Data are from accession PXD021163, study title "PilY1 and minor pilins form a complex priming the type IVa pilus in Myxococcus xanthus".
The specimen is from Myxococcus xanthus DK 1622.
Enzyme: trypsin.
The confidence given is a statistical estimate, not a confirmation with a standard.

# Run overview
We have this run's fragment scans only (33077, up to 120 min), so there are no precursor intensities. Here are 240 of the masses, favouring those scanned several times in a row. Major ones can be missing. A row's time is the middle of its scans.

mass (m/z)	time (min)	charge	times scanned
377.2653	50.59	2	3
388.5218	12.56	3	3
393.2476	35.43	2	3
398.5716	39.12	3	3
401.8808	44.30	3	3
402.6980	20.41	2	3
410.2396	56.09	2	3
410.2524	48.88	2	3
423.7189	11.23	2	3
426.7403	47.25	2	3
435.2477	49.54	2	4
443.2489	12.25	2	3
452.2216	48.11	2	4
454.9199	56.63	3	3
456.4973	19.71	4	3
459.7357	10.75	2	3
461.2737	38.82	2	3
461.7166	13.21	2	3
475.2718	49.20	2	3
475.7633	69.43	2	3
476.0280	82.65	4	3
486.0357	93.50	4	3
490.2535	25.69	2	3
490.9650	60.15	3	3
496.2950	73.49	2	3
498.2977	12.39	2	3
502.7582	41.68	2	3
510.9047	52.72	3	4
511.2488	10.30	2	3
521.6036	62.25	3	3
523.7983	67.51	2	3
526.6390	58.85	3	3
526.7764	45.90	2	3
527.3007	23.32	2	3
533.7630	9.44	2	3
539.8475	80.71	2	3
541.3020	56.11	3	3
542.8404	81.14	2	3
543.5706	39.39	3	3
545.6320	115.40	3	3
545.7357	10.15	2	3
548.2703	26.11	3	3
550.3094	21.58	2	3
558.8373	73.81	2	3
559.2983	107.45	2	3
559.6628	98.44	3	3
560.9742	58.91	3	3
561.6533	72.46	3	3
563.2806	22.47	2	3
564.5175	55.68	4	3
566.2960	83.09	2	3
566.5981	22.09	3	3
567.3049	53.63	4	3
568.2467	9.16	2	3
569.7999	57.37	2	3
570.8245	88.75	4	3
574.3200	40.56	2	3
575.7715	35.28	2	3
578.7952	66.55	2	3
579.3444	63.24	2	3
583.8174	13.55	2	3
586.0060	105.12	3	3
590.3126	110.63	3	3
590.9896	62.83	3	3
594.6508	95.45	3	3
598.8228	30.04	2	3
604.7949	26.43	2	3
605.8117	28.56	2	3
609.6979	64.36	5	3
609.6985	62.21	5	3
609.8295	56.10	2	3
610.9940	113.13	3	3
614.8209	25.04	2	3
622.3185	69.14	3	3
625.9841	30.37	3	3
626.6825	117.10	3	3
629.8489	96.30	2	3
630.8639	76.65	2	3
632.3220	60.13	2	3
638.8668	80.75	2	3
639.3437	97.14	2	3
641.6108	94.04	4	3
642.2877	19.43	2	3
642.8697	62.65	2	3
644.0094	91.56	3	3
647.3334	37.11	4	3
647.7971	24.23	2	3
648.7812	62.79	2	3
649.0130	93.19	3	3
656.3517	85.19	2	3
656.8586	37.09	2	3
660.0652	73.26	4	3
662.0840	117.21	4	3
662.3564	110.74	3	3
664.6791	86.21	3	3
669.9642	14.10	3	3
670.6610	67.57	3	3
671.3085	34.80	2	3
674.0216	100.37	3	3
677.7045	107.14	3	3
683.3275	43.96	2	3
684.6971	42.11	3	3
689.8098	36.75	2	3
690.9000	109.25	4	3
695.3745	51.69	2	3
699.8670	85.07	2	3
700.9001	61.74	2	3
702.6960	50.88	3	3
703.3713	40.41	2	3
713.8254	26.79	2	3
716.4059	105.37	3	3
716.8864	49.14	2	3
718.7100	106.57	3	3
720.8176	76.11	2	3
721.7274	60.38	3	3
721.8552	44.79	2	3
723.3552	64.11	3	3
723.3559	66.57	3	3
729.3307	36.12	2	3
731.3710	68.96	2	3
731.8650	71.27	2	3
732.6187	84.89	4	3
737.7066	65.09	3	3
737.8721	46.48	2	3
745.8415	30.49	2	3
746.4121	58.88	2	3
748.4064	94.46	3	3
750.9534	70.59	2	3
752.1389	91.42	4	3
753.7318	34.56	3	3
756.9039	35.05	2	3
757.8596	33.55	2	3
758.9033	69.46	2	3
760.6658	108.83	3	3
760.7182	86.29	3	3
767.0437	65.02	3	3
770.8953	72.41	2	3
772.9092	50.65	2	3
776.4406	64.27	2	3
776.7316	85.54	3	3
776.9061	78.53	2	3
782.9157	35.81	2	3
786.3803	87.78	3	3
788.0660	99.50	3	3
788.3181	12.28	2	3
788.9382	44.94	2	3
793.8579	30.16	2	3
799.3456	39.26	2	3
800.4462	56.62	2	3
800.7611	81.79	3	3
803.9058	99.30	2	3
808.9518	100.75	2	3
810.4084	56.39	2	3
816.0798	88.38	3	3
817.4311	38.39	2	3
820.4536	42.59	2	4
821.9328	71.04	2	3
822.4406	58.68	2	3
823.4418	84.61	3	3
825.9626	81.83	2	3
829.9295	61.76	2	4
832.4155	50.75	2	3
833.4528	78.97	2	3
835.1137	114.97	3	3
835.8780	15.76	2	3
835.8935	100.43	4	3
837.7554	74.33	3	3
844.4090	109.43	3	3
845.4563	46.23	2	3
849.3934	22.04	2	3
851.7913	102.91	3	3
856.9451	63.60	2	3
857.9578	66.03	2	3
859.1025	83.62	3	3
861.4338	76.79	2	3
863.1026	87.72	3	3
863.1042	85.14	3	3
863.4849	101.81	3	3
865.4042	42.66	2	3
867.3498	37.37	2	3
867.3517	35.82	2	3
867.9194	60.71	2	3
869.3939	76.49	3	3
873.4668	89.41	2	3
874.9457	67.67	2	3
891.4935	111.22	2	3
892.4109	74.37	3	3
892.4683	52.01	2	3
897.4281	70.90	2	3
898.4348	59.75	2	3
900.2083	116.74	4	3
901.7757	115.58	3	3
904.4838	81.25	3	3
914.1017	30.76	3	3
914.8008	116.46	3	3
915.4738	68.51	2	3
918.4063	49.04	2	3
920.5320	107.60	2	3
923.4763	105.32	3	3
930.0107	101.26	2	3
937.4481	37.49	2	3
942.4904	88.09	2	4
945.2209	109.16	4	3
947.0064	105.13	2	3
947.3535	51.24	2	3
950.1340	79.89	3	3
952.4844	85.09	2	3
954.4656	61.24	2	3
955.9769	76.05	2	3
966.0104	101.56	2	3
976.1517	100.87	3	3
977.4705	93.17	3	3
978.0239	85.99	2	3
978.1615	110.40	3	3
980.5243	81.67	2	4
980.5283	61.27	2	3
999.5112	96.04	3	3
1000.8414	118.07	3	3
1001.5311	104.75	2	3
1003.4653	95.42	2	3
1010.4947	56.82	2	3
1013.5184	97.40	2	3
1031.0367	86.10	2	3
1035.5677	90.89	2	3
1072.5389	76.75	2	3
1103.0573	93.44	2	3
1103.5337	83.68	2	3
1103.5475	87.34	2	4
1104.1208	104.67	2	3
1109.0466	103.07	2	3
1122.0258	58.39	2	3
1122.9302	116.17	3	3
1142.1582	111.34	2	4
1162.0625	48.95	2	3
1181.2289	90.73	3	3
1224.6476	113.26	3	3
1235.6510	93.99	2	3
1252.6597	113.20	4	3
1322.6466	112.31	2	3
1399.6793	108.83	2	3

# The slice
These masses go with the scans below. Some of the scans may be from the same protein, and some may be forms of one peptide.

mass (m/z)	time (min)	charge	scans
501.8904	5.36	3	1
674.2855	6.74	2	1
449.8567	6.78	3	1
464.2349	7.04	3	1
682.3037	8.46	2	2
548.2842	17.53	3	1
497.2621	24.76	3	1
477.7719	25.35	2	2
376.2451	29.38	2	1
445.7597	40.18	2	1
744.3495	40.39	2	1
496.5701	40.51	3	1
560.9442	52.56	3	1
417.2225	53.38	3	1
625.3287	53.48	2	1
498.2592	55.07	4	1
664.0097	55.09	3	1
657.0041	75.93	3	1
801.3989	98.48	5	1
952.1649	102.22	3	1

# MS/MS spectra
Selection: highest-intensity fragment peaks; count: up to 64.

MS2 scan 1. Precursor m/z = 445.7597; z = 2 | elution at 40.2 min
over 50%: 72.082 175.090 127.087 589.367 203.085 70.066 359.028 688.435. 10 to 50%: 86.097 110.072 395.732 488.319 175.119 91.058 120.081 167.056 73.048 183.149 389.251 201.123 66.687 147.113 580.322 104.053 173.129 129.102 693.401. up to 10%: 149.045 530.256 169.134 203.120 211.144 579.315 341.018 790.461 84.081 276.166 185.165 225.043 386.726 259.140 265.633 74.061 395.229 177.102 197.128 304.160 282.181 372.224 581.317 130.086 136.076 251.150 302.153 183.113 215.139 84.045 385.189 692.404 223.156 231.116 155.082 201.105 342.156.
Call: AMVTVLTR
Estimated confidence: 99%
Annotated peaks:
imm. V: 72.08
a2: 175.09
y5: 589.37
b2: 203.09
y6: 688.44
imm. L/I: 86.10
y4: 488.32
y1: 175.12
y3: 389.25
internal VT: 201.12
imm. M: 104.05
internal VT-CO: 173.13
internal MV-CO: 203.12
y2: 276.17
y2-NH3: 259.14
imm. T: 74.06
internal LT-H2O: 197.13
y3-NH3: 372.22
b3: 302.15
internal VT-H2O: 183.11
internal LT: 215.14
b4-H2O: 385.19
internal MV: 231.12

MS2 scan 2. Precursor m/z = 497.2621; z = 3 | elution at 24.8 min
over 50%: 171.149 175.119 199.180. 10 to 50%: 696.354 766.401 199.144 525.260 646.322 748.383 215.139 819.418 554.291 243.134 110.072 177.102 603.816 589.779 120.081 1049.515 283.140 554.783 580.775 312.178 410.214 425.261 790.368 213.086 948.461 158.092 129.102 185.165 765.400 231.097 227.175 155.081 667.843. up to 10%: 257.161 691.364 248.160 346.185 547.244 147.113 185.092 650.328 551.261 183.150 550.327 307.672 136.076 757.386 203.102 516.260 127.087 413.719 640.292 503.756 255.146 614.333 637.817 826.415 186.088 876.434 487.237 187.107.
Call: VVLETEAGHEIHR
Estimated confidence: 99%
Annotated peaks:
a2: 171.15
y1: 175.12
b2: 199.14
y9++: 525.26
y11++: 646.32
y6: 748.38
internal LE-CO: 215.14
y7: 819.42
internal LE: 243.13
imm. H: 110.07
y10++: 589.78
y9: 1049.52
y10-H2O++: 580.78
y2: 312.18
y7++: 410.21
y3: 425.26
internal ET-H2O: 213.09
y8: 948.46
y1-NH3: 158.09
internal ET: 231.10
y5: 691.36
y5++: 346.19
internal ET-CO: 203.10
y9-H2O++: 516.26
y11-NH3++: 637.82

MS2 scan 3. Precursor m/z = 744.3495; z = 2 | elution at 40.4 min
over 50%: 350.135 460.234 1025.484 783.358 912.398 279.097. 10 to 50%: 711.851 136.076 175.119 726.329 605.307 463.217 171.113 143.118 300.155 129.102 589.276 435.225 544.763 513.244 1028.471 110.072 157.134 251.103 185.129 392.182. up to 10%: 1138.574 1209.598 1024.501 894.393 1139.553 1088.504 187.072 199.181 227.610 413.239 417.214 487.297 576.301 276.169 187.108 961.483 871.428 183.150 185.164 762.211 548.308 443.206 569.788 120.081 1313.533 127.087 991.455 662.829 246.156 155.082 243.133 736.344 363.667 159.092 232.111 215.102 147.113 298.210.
Call: YDALLEGHEPGMR
Estimated confidence: 99%
Annotated peaks:
b3: 350.14
y4: 460.23
y9: 1025.48
y7: 783.36
y8: 912.40
b2: 279.10
imm. Y: 136.08
y1: 175.12
y6: 726.33
y11++: 605.31
b4: 463.22
internal DAL: 300.16
y5: 589.28
a4: 435.23
y9++: 513.24
b9: 1028.47
imm. H: 110.07
internal AL-CO: 157.13
a2: 251.10
internal AL: 185.13
y7++: 392.18
y10: 1138.57
y11: 1209.60
y8-H2O: 894.39
internal DA: 187.07
internal DALL: 413.24
b5: 576.30
a5: 548.31
y4-NH3: 443.21
y10++: 569.79
internal PG-CO: 127.09
internal PG: 155.08
internal LE: 243.13
y6++: 363.67
internal ALL: 298.21

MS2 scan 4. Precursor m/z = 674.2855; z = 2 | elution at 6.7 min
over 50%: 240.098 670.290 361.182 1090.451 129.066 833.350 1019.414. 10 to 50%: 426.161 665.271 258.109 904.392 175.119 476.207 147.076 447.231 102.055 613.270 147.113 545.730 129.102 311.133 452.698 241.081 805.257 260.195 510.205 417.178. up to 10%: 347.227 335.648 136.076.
Call: EQADAYGHDGER
Estimated confidence: 90%
Annotated peaks:
b2-H2O: 240.10
y6: 670.29
y3: 361.18
y10: 1090.45
y7: 833.35
y9: 1019.41
b4-H2O: 426.16
parent-H2O++: 665.27
b2: 258.11
y8: 904.39
y1: 175.12
y4: 476.21
a1: 102.06
y5: 613.27
y10++: 545.73
b3-H2O: 311.13
y8++: 452.70
b2-NH3: 241.08
y9++: 510.21
y7++: 417.18
y6++: 335.65
imm. Y: 136.08

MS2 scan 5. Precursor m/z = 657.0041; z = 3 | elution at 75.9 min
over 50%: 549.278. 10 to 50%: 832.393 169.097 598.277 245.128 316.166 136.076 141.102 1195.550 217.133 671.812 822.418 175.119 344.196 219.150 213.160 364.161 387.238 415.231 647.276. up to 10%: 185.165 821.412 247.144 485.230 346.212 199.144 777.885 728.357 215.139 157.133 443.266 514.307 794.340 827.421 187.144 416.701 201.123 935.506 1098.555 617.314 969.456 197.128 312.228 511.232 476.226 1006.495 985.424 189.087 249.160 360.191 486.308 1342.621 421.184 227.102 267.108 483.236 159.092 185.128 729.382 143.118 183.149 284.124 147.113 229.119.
Call: APFVVIFPEHPADPGGYR
Estimated confidence: 99%
Annotated peaks:
y5: 549.28
y8: 832.39
b2: 169.10
y11++: 598.28
internal PF: 245.13
b3: 316.17
imm. Y: 136.08
a2: 141.10
y11: 1195.55
internal PF-CO: 217.13
y12++: 671.81
y1: 175.12
internal PFV: 344.20
internal FV-CO: 219.15
internal VI: 213.16
internal PEH: 364.16
a4: 387.24
b4: 415.23
y6-NH3: 647.28
internal VI-CO: 185.17
internal FV: 247.14
y9++: 485.23
internal FVV: 346.21
internal VV: 199.14
y14++: 777.89
y13++: 728.36
internal PFVV: 443.27
b5: 514.31
y15++: 827.42
y8++: 416.70
y9: 969.46
internal VVI: 312.23
internal FPEH: 511.23
y9-H2O++: 476.23
a5: 486.31
y12: 1342.62
internal HPAD: 421.18
internal PE: 227.10
internal EH: 267.11
internal PAD: 284.12

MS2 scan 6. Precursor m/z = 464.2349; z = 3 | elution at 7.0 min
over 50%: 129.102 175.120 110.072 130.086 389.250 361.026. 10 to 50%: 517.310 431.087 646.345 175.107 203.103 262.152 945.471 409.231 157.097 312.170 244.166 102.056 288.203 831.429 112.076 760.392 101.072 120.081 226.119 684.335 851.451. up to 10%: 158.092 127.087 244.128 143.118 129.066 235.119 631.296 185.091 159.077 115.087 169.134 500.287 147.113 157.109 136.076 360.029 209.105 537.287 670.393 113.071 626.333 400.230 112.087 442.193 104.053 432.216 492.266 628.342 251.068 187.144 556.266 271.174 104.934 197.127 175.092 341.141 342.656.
Call: TTDKNANEQTLR
Estimated confidence: 99%
Annotated peaks:
y1: 175.12
y3: 389.25
y4: 517.31
y5: 646.35
a2: 175.11
b2: 203.10
y8: 945.47
imm. E: 102.06
y2: 288.20
y7: 831.43
y6: 760.39
imm. Q: 101.07
y1-NH3: 158.09
b6: 631.30
b2-H2O: 185.09
y4-NH3: 500.29
y1-H2O: 157.11
y9++: 537.29
imm. R-NH3: 112.09
y5-H2O: 628.34
y2-NH3: 271.17

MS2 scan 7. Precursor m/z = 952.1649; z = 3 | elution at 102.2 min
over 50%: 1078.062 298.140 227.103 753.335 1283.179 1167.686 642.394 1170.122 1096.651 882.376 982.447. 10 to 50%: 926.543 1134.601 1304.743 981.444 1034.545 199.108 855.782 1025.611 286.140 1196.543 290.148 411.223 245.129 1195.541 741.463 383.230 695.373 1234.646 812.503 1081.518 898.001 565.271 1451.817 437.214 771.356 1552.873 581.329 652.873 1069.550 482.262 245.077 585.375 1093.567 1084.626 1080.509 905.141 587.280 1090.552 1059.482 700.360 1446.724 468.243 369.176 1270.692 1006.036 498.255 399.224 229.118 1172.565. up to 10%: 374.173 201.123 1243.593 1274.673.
Call: AAFPEALSGTDLETFHAAVNAVGPSLIR
Estimated confidence: 99%
Annotated peaks:
y21++: 1078.06
internal PEA: 298.14
internal PE: 227.10
y25++: 1283.18
y12: 1167.69
y6: 642.39
y23++: 1170.12
y11: 1096.65
y9: 926.54
y22++: 1134.60
y13: 1304.74
y20++: 1034.55
internal PE-CO: 199.11
y25+++: 855.78
y10: 1025.61
b3: 290.15
internal PEAL: 411.22
internal FP: 245.13
y7: 741.46
y24++: 1234.65
y8: 812.50
y17++: 898.00
y14: 1451.82
y15: 1552.87
y13++: 652.87
y21-NH3++: 1069.55
y5: 585.38
b6: 587.28
b7: 700.36
y19++: 1006.04
internal PEALS: 498.26
internal DL: 229.12
internal FPE: 374.17
internal LS: 201.12
y25-NH3++: 1274.67

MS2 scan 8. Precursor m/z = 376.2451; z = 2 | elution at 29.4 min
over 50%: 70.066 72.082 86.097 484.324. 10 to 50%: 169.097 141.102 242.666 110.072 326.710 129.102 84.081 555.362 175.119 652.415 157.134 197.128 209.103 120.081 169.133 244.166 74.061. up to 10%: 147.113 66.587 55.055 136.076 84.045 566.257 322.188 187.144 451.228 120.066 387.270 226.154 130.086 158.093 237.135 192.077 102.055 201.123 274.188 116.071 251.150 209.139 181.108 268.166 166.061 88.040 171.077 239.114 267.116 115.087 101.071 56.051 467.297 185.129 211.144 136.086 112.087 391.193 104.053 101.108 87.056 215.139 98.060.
Call: VPAPLVR
Estimated confidence: 99%
Annotated peaks:
imm. P: 70.07
imm. V: 72.08
imm. L/I: 86.10
y4: 484.32
internal PA: 169.10
internal PA-CO: 141.10
y4++: 242.67
y6++: 326.71
y5: 555.36
y1: 175.12
y6: 652.42
b2: 197.13
a2: 169.13
y3: 387.27
y1-NH3: 158.09
y2: 274.19
b3: 268.17
y4-NH3: 467.30
internal PL: 211.14
imm. R-NH3: 112.09

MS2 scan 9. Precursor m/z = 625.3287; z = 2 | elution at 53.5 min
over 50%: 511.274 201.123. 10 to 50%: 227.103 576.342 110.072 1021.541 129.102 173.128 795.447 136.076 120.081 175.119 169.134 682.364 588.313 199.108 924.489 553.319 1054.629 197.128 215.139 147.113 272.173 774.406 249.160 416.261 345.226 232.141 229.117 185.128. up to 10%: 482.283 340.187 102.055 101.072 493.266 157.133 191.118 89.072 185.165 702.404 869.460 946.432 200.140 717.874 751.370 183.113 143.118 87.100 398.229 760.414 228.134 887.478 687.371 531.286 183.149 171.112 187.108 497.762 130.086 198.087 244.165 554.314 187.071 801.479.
Call: DLPELEAHLGR
Estimated confidence: 99%
Annotated peaks:
y9++: 511.27
a2: 201.12
internal PE: 227.10
imm. H: 110.07
y9: 1021.54
y7: 795.45
y1: 175.12
y6: 682.36
internal PE-CO: 199.11
y8: 924.49
y5: 553.32
y3: 345.23
y2: 232.14
b2: 229.12
y4: 482.28
internal LPE: 340.19
imm. E: 102.06
internal LG-CO: 143.12
y7++: 398.23
internal LG: 171.11
Likely also present: KVTVAETGTVLSVGDGIAR, charge 3, m/z 625.02; its peaks: y4 416.26, y5 531.29, y6 588.31, y8 774.41, b9 887.48

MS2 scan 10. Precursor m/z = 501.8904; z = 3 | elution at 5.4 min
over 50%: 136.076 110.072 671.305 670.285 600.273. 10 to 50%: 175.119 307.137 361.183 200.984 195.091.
Compared with scan 4, this peptide measures about 156.09 Da heavier. Recurring here: that scan's y1, y3 and y6.
Call: REQADAYGHDGER
Estimated confidence: 99%
Annotated peaks:
imm. Y: 136.08
imm. H: 110.07
b6: 671.31
y6: 670.29
b5: 600.27
y1: 175.12
y5++: 307.14
y3: 361.18

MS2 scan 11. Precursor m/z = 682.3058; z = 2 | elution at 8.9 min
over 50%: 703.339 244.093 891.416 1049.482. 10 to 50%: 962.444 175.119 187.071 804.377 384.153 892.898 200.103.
Call: DAGASASTPGEASSR
Estimated confidence: 99%
Annotated peaks:
y7: 703.34
b3: 244.09
y9: 891.42
y11: 1049.48
y10: 962.44
y1: 175.12
b2: 187.07
y8: 804.38
b5-H2O: 384.15
internal AGA: 200.10

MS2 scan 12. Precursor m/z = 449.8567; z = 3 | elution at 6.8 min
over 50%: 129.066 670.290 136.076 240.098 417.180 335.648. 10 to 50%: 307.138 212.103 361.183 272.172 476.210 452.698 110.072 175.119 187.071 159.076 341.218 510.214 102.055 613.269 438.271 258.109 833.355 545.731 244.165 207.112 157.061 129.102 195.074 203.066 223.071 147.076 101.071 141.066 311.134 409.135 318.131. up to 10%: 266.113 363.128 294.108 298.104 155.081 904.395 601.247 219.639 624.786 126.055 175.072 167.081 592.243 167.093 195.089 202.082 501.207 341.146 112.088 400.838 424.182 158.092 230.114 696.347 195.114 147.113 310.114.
Same neutral mass as scan 4, in a different charge state and at about the same time. Shared peaks include that scan's y6, y6++, y7, y7++, y8, y8++, y9++ and y10++.
Call: EQADAYGHDGER
Estimated confidence: 99%
Annotated peaks:
y6: 670.29
imm. Y: 136.08
b2-H2O: 240.10
y7++: 417.18
y6++: 335.65
y5++: 307.14
y3: 361.18
y4: 476.21
y8++: 452.70
imm. H: 110.07
y1: 175.12
internal AD: 187.07
internal AD-CO: 159.08
y9++: 510.21
a1: 102.06
y5: 613.27
b2: 258.11
y7: 833.36
y10++: 545.73
imm. Q: 101.07
b3-H2O: 311.13
y8: 904.40
y11-NH3++: 601.25
internal GH-CO: 167.09
internal GH: 195.09
y9-H2O++: 501.21
imm. R-NH3: 112.09
y1-NH3: 158.09
a2: 230.11
internal GHD: 310.11

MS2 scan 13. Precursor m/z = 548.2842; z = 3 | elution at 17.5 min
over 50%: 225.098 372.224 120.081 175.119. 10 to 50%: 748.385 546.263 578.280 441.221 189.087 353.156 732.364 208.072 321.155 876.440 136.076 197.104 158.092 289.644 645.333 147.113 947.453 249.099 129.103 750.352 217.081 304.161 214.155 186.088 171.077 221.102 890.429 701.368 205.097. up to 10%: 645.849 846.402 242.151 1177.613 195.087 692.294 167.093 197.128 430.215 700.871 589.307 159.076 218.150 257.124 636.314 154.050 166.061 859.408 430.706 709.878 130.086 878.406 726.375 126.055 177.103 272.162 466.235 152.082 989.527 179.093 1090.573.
Call: SHQLSTLQGLHHER
Estimated confidence: 99%
Annotated peaks:
b2: 225.10
y1: 175.12
y6: 748.39
y4: 578.28
y3: 441.22
internal ST: 189.09
b3: 353.16
y7: 876.44
a2: 197.10
y1-NH3: 158.09
y4++: 289.64
y2: 304.16
internal QL-CO: 214.16
internal QG: 186.09
internal ST-H2O: 171.08
y12-NH3++: 701.37
y11++: 645.85
internal QL: 242.15
y10: 1177.61
y7-NH3++: 430.22
y12-H2O++: 700.87
y10++: 589.31
b6-H2O: 636.31
y12++: 709.88
y8: 989.53
y9: 1090.57
Likely also present: FGGTSVGNAER, charge 2, m/z 547.77; its peaks: b2 205.10, y5 546.26, y6 645.33, y7 732.36, y9 890.43, y10 947.45

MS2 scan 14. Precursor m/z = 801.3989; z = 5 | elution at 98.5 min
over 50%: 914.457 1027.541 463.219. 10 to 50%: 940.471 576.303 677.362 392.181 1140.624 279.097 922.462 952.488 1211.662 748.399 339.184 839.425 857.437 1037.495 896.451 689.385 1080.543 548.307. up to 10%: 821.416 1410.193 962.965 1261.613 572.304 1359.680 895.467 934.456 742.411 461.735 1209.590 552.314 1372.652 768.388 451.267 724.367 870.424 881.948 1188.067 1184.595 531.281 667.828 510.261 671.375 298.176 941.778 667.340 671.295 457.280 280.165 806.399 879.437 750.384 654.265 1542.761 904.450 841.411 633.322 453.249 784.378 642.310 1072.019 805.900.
Call: LTTHVDTATPFPSIFSTIHEAGHGLYEQGFAPELYR
Estimated confidence: 99%
Annotated peaks:
internal GLYE: 463.22
b9: 940.47
y5: 677.36
b9-H2O: 922.46
y8: 952.49
y6: 748.40
y5++: 339.18
b8: 839.43
y18++: 1037.50
y9: 1080.54
b8-H2O: 821.42
y25++: 1410.19
y22++: 1261.61
y7: 895.47
b9-H2O++: 461.74
y10: 1209.59
b5: 552.31
y11: 1372.65
b7: 768.39
y3: 451.27
y21++: 1188.07
b11: 1184.60
b10-H2O++: 510.26
b3-H2O: 298.18
b6: 667.34
b7-H2O: 750.38
y13: 1542.76
y16++: 904.45
y22+++: 841.41
internal PSIFST: 633.32
b4: 453.25

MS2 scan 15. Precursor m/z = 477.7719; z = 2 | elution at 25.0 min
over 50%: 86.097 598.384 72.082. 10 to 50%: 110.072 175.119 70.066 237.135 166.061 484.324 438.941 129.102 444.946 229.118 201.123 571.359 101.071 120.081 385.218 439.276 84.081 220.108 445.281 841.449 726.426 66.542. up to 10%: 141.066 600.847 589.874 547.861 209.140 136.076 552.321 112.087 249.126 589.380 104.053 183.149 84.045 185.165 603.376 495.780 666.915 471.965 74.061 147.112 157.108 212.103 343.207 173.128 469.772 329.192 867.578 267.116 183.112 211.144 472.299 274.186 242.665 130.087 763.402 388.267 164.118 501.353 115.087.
Call: IDQNPIVR
Estimated confidence: 98%
Annotated peaks:
imm. L/I: 86.10
imm. V: 72.08
y1: 175.12
imm. P: 70.07
y4: 484.32
b2: 229.12
a2: 201.12
imm. Q: 101.07
y7: 841.45
y6: 726.43
imm. R-NH3: 112.09
imm. Q-NH3: 84.05
y1-H2O: 157.11
y2: 274.19
y4++: 242.67
b7-NH3: 763.40

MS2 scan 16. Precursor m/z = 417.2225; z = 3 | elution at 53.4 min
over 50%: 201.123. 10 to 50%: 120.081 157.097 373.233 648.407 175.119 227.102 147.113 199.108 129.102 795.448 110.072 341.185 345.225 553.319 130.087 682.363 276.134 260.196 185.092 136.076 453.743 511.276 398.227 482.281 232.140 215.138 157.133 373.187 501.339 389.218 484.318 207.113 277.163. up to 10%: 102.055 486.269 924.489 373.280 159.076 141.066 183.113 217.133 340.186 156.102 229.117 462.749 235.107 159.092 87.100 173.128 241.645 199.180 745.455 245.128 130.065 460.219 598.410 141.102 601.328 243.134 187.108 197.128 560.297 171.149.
The same neutral mass as scan 9, in a different charge state and at about the same time. Recurring here: scan 9's y3, y4, y5, y6, y7, y7++, y8 and y9++.
Call: DLPELEAHLGR
Estimated confidence: 99%
Annotated peaks:
a2: 201.12
y1: 175.12
y7: 795.45
imm. H: 110.07
y9+++: 341.19
y3: 345.23
y5: 553.32
y6: 682.36
y8-H2O++: 453.74
y9++: 511.28
y7++: 398.23
y4: 482.28
y2: 232.14
y7-H2O++: 389.22
y5++: 277.16
imm. E: 102.06
y8: 924.49
internal LPE: 340.19
b2: 229.12
y8++: 462.75
y4++: 241.65
Likely also present: SPFQILK, charge 2, m/z 416.75; its peaks: y1 147.11, b2 185.09, y2 260.20, y3 373.28, b4 460.22, y4 501.34, y5 648.41, y6 745.46

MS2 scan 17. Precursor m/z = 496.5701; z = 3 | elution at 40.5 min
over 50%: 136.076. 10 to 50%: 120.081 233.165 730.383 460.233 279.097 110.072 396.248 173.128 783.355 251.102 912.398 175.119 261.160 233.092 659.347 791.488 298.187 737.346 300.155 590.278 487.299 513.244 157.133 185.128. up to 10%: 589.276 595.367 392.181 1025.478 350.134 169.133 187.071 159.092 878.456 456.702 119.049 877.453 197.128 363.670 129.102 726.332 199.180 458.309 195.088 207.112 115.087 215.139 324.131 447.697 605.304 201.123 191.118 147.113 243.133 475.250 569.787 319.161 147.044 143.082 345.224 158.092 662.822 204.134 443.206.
The same neutral mass as scan 3, at another charge and at about the same time. The peaks in common include scan 3's y6++, y7, y7++, y8, y9, y9++, y10++ and y11++.
Call: YDALLEGHEPGMR
Estimated confidence: 99%
Annotated peaks:
imm. Y: 136.08
y4: 460.23
b2: 279.10
imm. H: 110.07
y7: 783.36
a2: 251.10
y8: 912.40
y1: 175.12
internal DAL: 300.16
y9++: 513.24
internal AL-CO: 157.13
internal AL: 185.13
y5: 589.28
y7++: 392.18
y9: 1025.48
b3: 350.13
internal DA: 187.07
y8++: 456.70
y6++: 363.67
y6: 726.33
internal GH: 195.09
internal LE-CO: 215.14
internal EGH: 324.13
y8-H2O++: 447.70
y11++: 605.30
internal LE: 243.13
y10++: 569.79
y1-NH3: 158.09
y12++: 662.82
y4-NH3: 443.21

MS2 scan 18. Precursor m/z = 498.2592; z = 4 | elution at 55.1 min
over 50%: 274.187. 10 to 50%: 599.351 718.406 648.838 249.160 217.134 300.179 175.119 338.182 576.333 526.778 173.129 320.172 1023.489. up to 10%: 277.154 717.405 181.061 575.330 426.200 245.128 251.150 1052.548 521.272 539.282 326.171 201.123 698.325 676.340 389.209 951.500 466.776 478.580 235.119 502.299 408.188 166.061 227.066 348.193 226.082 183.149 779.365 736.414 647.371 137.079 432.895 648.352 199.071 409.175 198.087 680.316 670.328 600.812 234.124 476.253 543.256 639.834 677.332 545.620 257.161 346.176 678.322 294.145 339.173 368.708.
Call: QDLSIHPFTGGTHPLDVR
Estimated confidence: 99%
Annotated peaks:
y2: 274.19
y5: 599.35
y6-H2O: 718.41
y12++: 648.84
internal PF-CO: 217.13
y5++: 300.18
y1: 175.12
internal SIH: 338.18
y10++: 526.78
internal LS-CO: 173.13
internal SIH-H2O: 320.17
b4-H2O: 426.20
internal PF: 245.13
internal IH: 251.15
y10: 1052.55
b5-H2O: 539.28
internal PLD: 326.17
internal LS: 201.12
b6-H2O: 676.34
y9: 951.50
y13+++: 478.58
internal HP: 235.12
y4: 502.30
b2-NH3: 227.07
b2-H2O: 226.08
y6: 736.41
y12+++: 432.90
y9++: 476.25
y12-H2O++: 639.83
y2-NH3: 257.16
internal PFT: 346.18
y6++: 368.71

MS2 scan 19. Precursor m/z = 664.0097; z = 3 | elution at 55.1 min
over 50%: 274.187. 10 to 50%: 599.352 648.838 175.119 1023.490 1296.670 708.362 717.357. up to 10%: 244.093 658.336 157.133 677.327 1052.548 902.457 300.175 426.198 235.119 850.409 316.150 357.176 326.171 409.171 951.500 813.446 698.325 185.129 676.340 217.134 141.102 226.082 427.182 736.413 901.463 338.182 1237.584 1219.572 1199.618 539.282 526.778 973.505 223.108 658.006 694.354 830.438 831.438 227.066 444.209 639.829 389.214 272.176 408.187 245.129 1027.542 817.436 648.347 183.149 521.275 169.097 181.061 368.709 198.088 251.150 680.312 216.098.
Same neutral mass as scan 18, at another charge and at about the same time. Recurring here: scan 18's y2, y5, y6, y6++, y9, y10, y10++ and y12++.
Call: QDLSIHPFTGGTHPLDVR
Estimated confidence: 99%
Annotated peaks:
y2: 274.19
y5: 599.35
y12++: 648.84
y1: 175.12
y12: 1296.67
y13-H2O++: 708.36
b2: 244.09
parent-NH3+++: 658.34
b6-NH3: 677.33
y10: 1052.55
b4-H2O: 426.20
internal HP: 235.12
b16-NH3++: 850.41
internal DLS: 316.15
b3: 357.18
internal PLD: 326.17
y9: 951.50
b6-H2O: 676.34
internal PF-CO: 217.13
b2-H2O: 226.08
b4-NH3: 427.18
y6: 736.41
internal SIH: 338.18
b12-NH3: 1237.58
y11: 1199.62
b5-H2O: 539.28
y10++: 526.78
parent-H2O+++: 658.01
b6: 694.35
b2-NH3: 227.07
b4: 444.21
y12-H2O++: 639.83
y3: 389.21
internal PF: 245.13
y6++: 368.71
internal IH: 251.15
a2: 216.10

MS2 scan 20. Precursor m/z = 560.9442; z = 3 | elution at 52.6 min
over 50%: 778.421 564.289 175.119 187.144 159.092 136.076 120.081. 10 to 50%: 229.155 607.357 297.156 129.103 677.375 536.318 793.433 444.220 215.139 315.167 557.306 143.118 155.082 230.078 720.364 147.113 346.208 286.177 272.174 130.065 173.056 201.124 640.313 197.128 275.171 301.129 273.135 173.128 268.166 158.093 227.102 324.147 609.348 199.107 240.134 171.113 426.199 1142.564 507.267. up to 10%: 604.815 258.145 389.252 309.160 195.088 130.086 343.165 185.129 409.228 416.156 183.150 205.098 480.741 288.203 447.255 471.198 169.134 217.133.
Call: HYDKDTQWAFTLR
Estimated confidence: 99%
Annotated peaks:
y1: 175.12
imm. W: 159.09
imm. Y: 136.08
imm. F: 120.08
y5: 607.36
y4: 536.32
y6: 793.43
b2: 301.13
a2: 273.14
y1-NH3: 158.09
y3: 389.25
b3: 416.16
y2: 288.20

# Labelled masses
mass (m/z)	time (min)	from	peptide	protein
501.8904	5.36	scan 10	REQADAYGHDGER	Metal-dependent carboxypeptidase (Q1CZQ0)
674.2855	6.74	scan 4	EQADAYGHDGER	Metal-dependent carboxypeptidase (Q1CZQ0)
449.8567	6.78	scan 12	EQADAYGHDGER	Metal-dependent carboxypeptidase (Q1CZQ0)
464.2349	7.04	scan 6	TTDKNANEQTLR	Methyltransferase (Q1D9Q2)
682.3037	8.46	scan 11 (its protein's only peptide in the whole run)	DAGASASTPGEASSR	pkn13 (rests on one peptide)
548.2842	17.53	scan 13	SHQLSTLQGLHHER	Metal-dependent carboxypeptidase (Q1CZQ0)
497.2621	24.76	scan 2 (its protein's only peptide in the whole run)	VVLETEAGHEIHR	DUF2914 domain-containing protein (Q1DAR9) (rests on one peptide)
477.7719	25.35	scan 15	IDQNPIVR	Methyltransferase (Q1D9Q2)
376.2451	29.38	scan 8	VPAPLVR	Metal-dependent carboxypeptidase (Q1CZQ0)
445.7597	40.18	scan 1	AMVTVLTR	Metal-dependent carboxypeptidase (Q1CZQ0)
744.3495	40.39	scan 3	YDALLEGHEPGMR	Metal-dependent carboxypeptidase (Q1CZQ0)
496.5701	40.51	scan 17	YDALLEGHEPGMR	Metal-dependent carboxypeptidase (Q1CZQ0)
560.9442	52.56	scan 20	HYDKDTQWAFTLR	Metal-dependent carboxypeptidase (Q1CZQ0)
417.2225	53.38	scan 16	DLPELEAHLGR	Metal-dependent carboxypeptidase (Q1CZQ0)
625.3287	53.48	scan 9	DLPELEAHLGR	Metal-dependent carboxypeptidase (Q1CZQ0)
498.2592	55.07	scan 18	QDLSIHPFTGGTHPLDVR	Metal-dependent carboxypeptidase (Q1CZQ0)
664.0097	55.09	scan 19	QDLSIHPFTGGTHPLDVR	Metal-dependent carboxypeptidase (Q1CZQ0)
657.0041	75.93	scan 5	APFVVIFPEHPADPGGYR	Zinc finger/thioredoxin putative domain-containing protein (Q1D073)
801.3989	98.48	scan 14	LTTHVDTATPFPSIFSTIHEAGHGLYEQGFAPELYR	Metal-dependent carboxypeptidase (Q1CZQ0)
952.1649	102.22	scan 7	AAFPEALSGTDLETFHAAVNAVGPSLIR	Metal-dependent carboxypeptidase (Q1CZQ0)

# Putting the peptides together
- Scans 1, 3, 4, 7, 8, 9, 10, 12, 13, 14, 16, 17, 18, 19 and 20: 11 peptides of Metal-dependent carboxypeptidase (MXAN_5988, Q1CZQ0). These scans cover residues 43-56, 81-88, 96-102, 139-164, 201-213, 227-280, 319-346 and 435-445 of its 501 residues.
- Scans 6 and 15: 2 peptides of Methyltransferase (MXAN_2401, Q1D9Q2). These scans cover residues 62-69 and 131-142 of its 260 residues.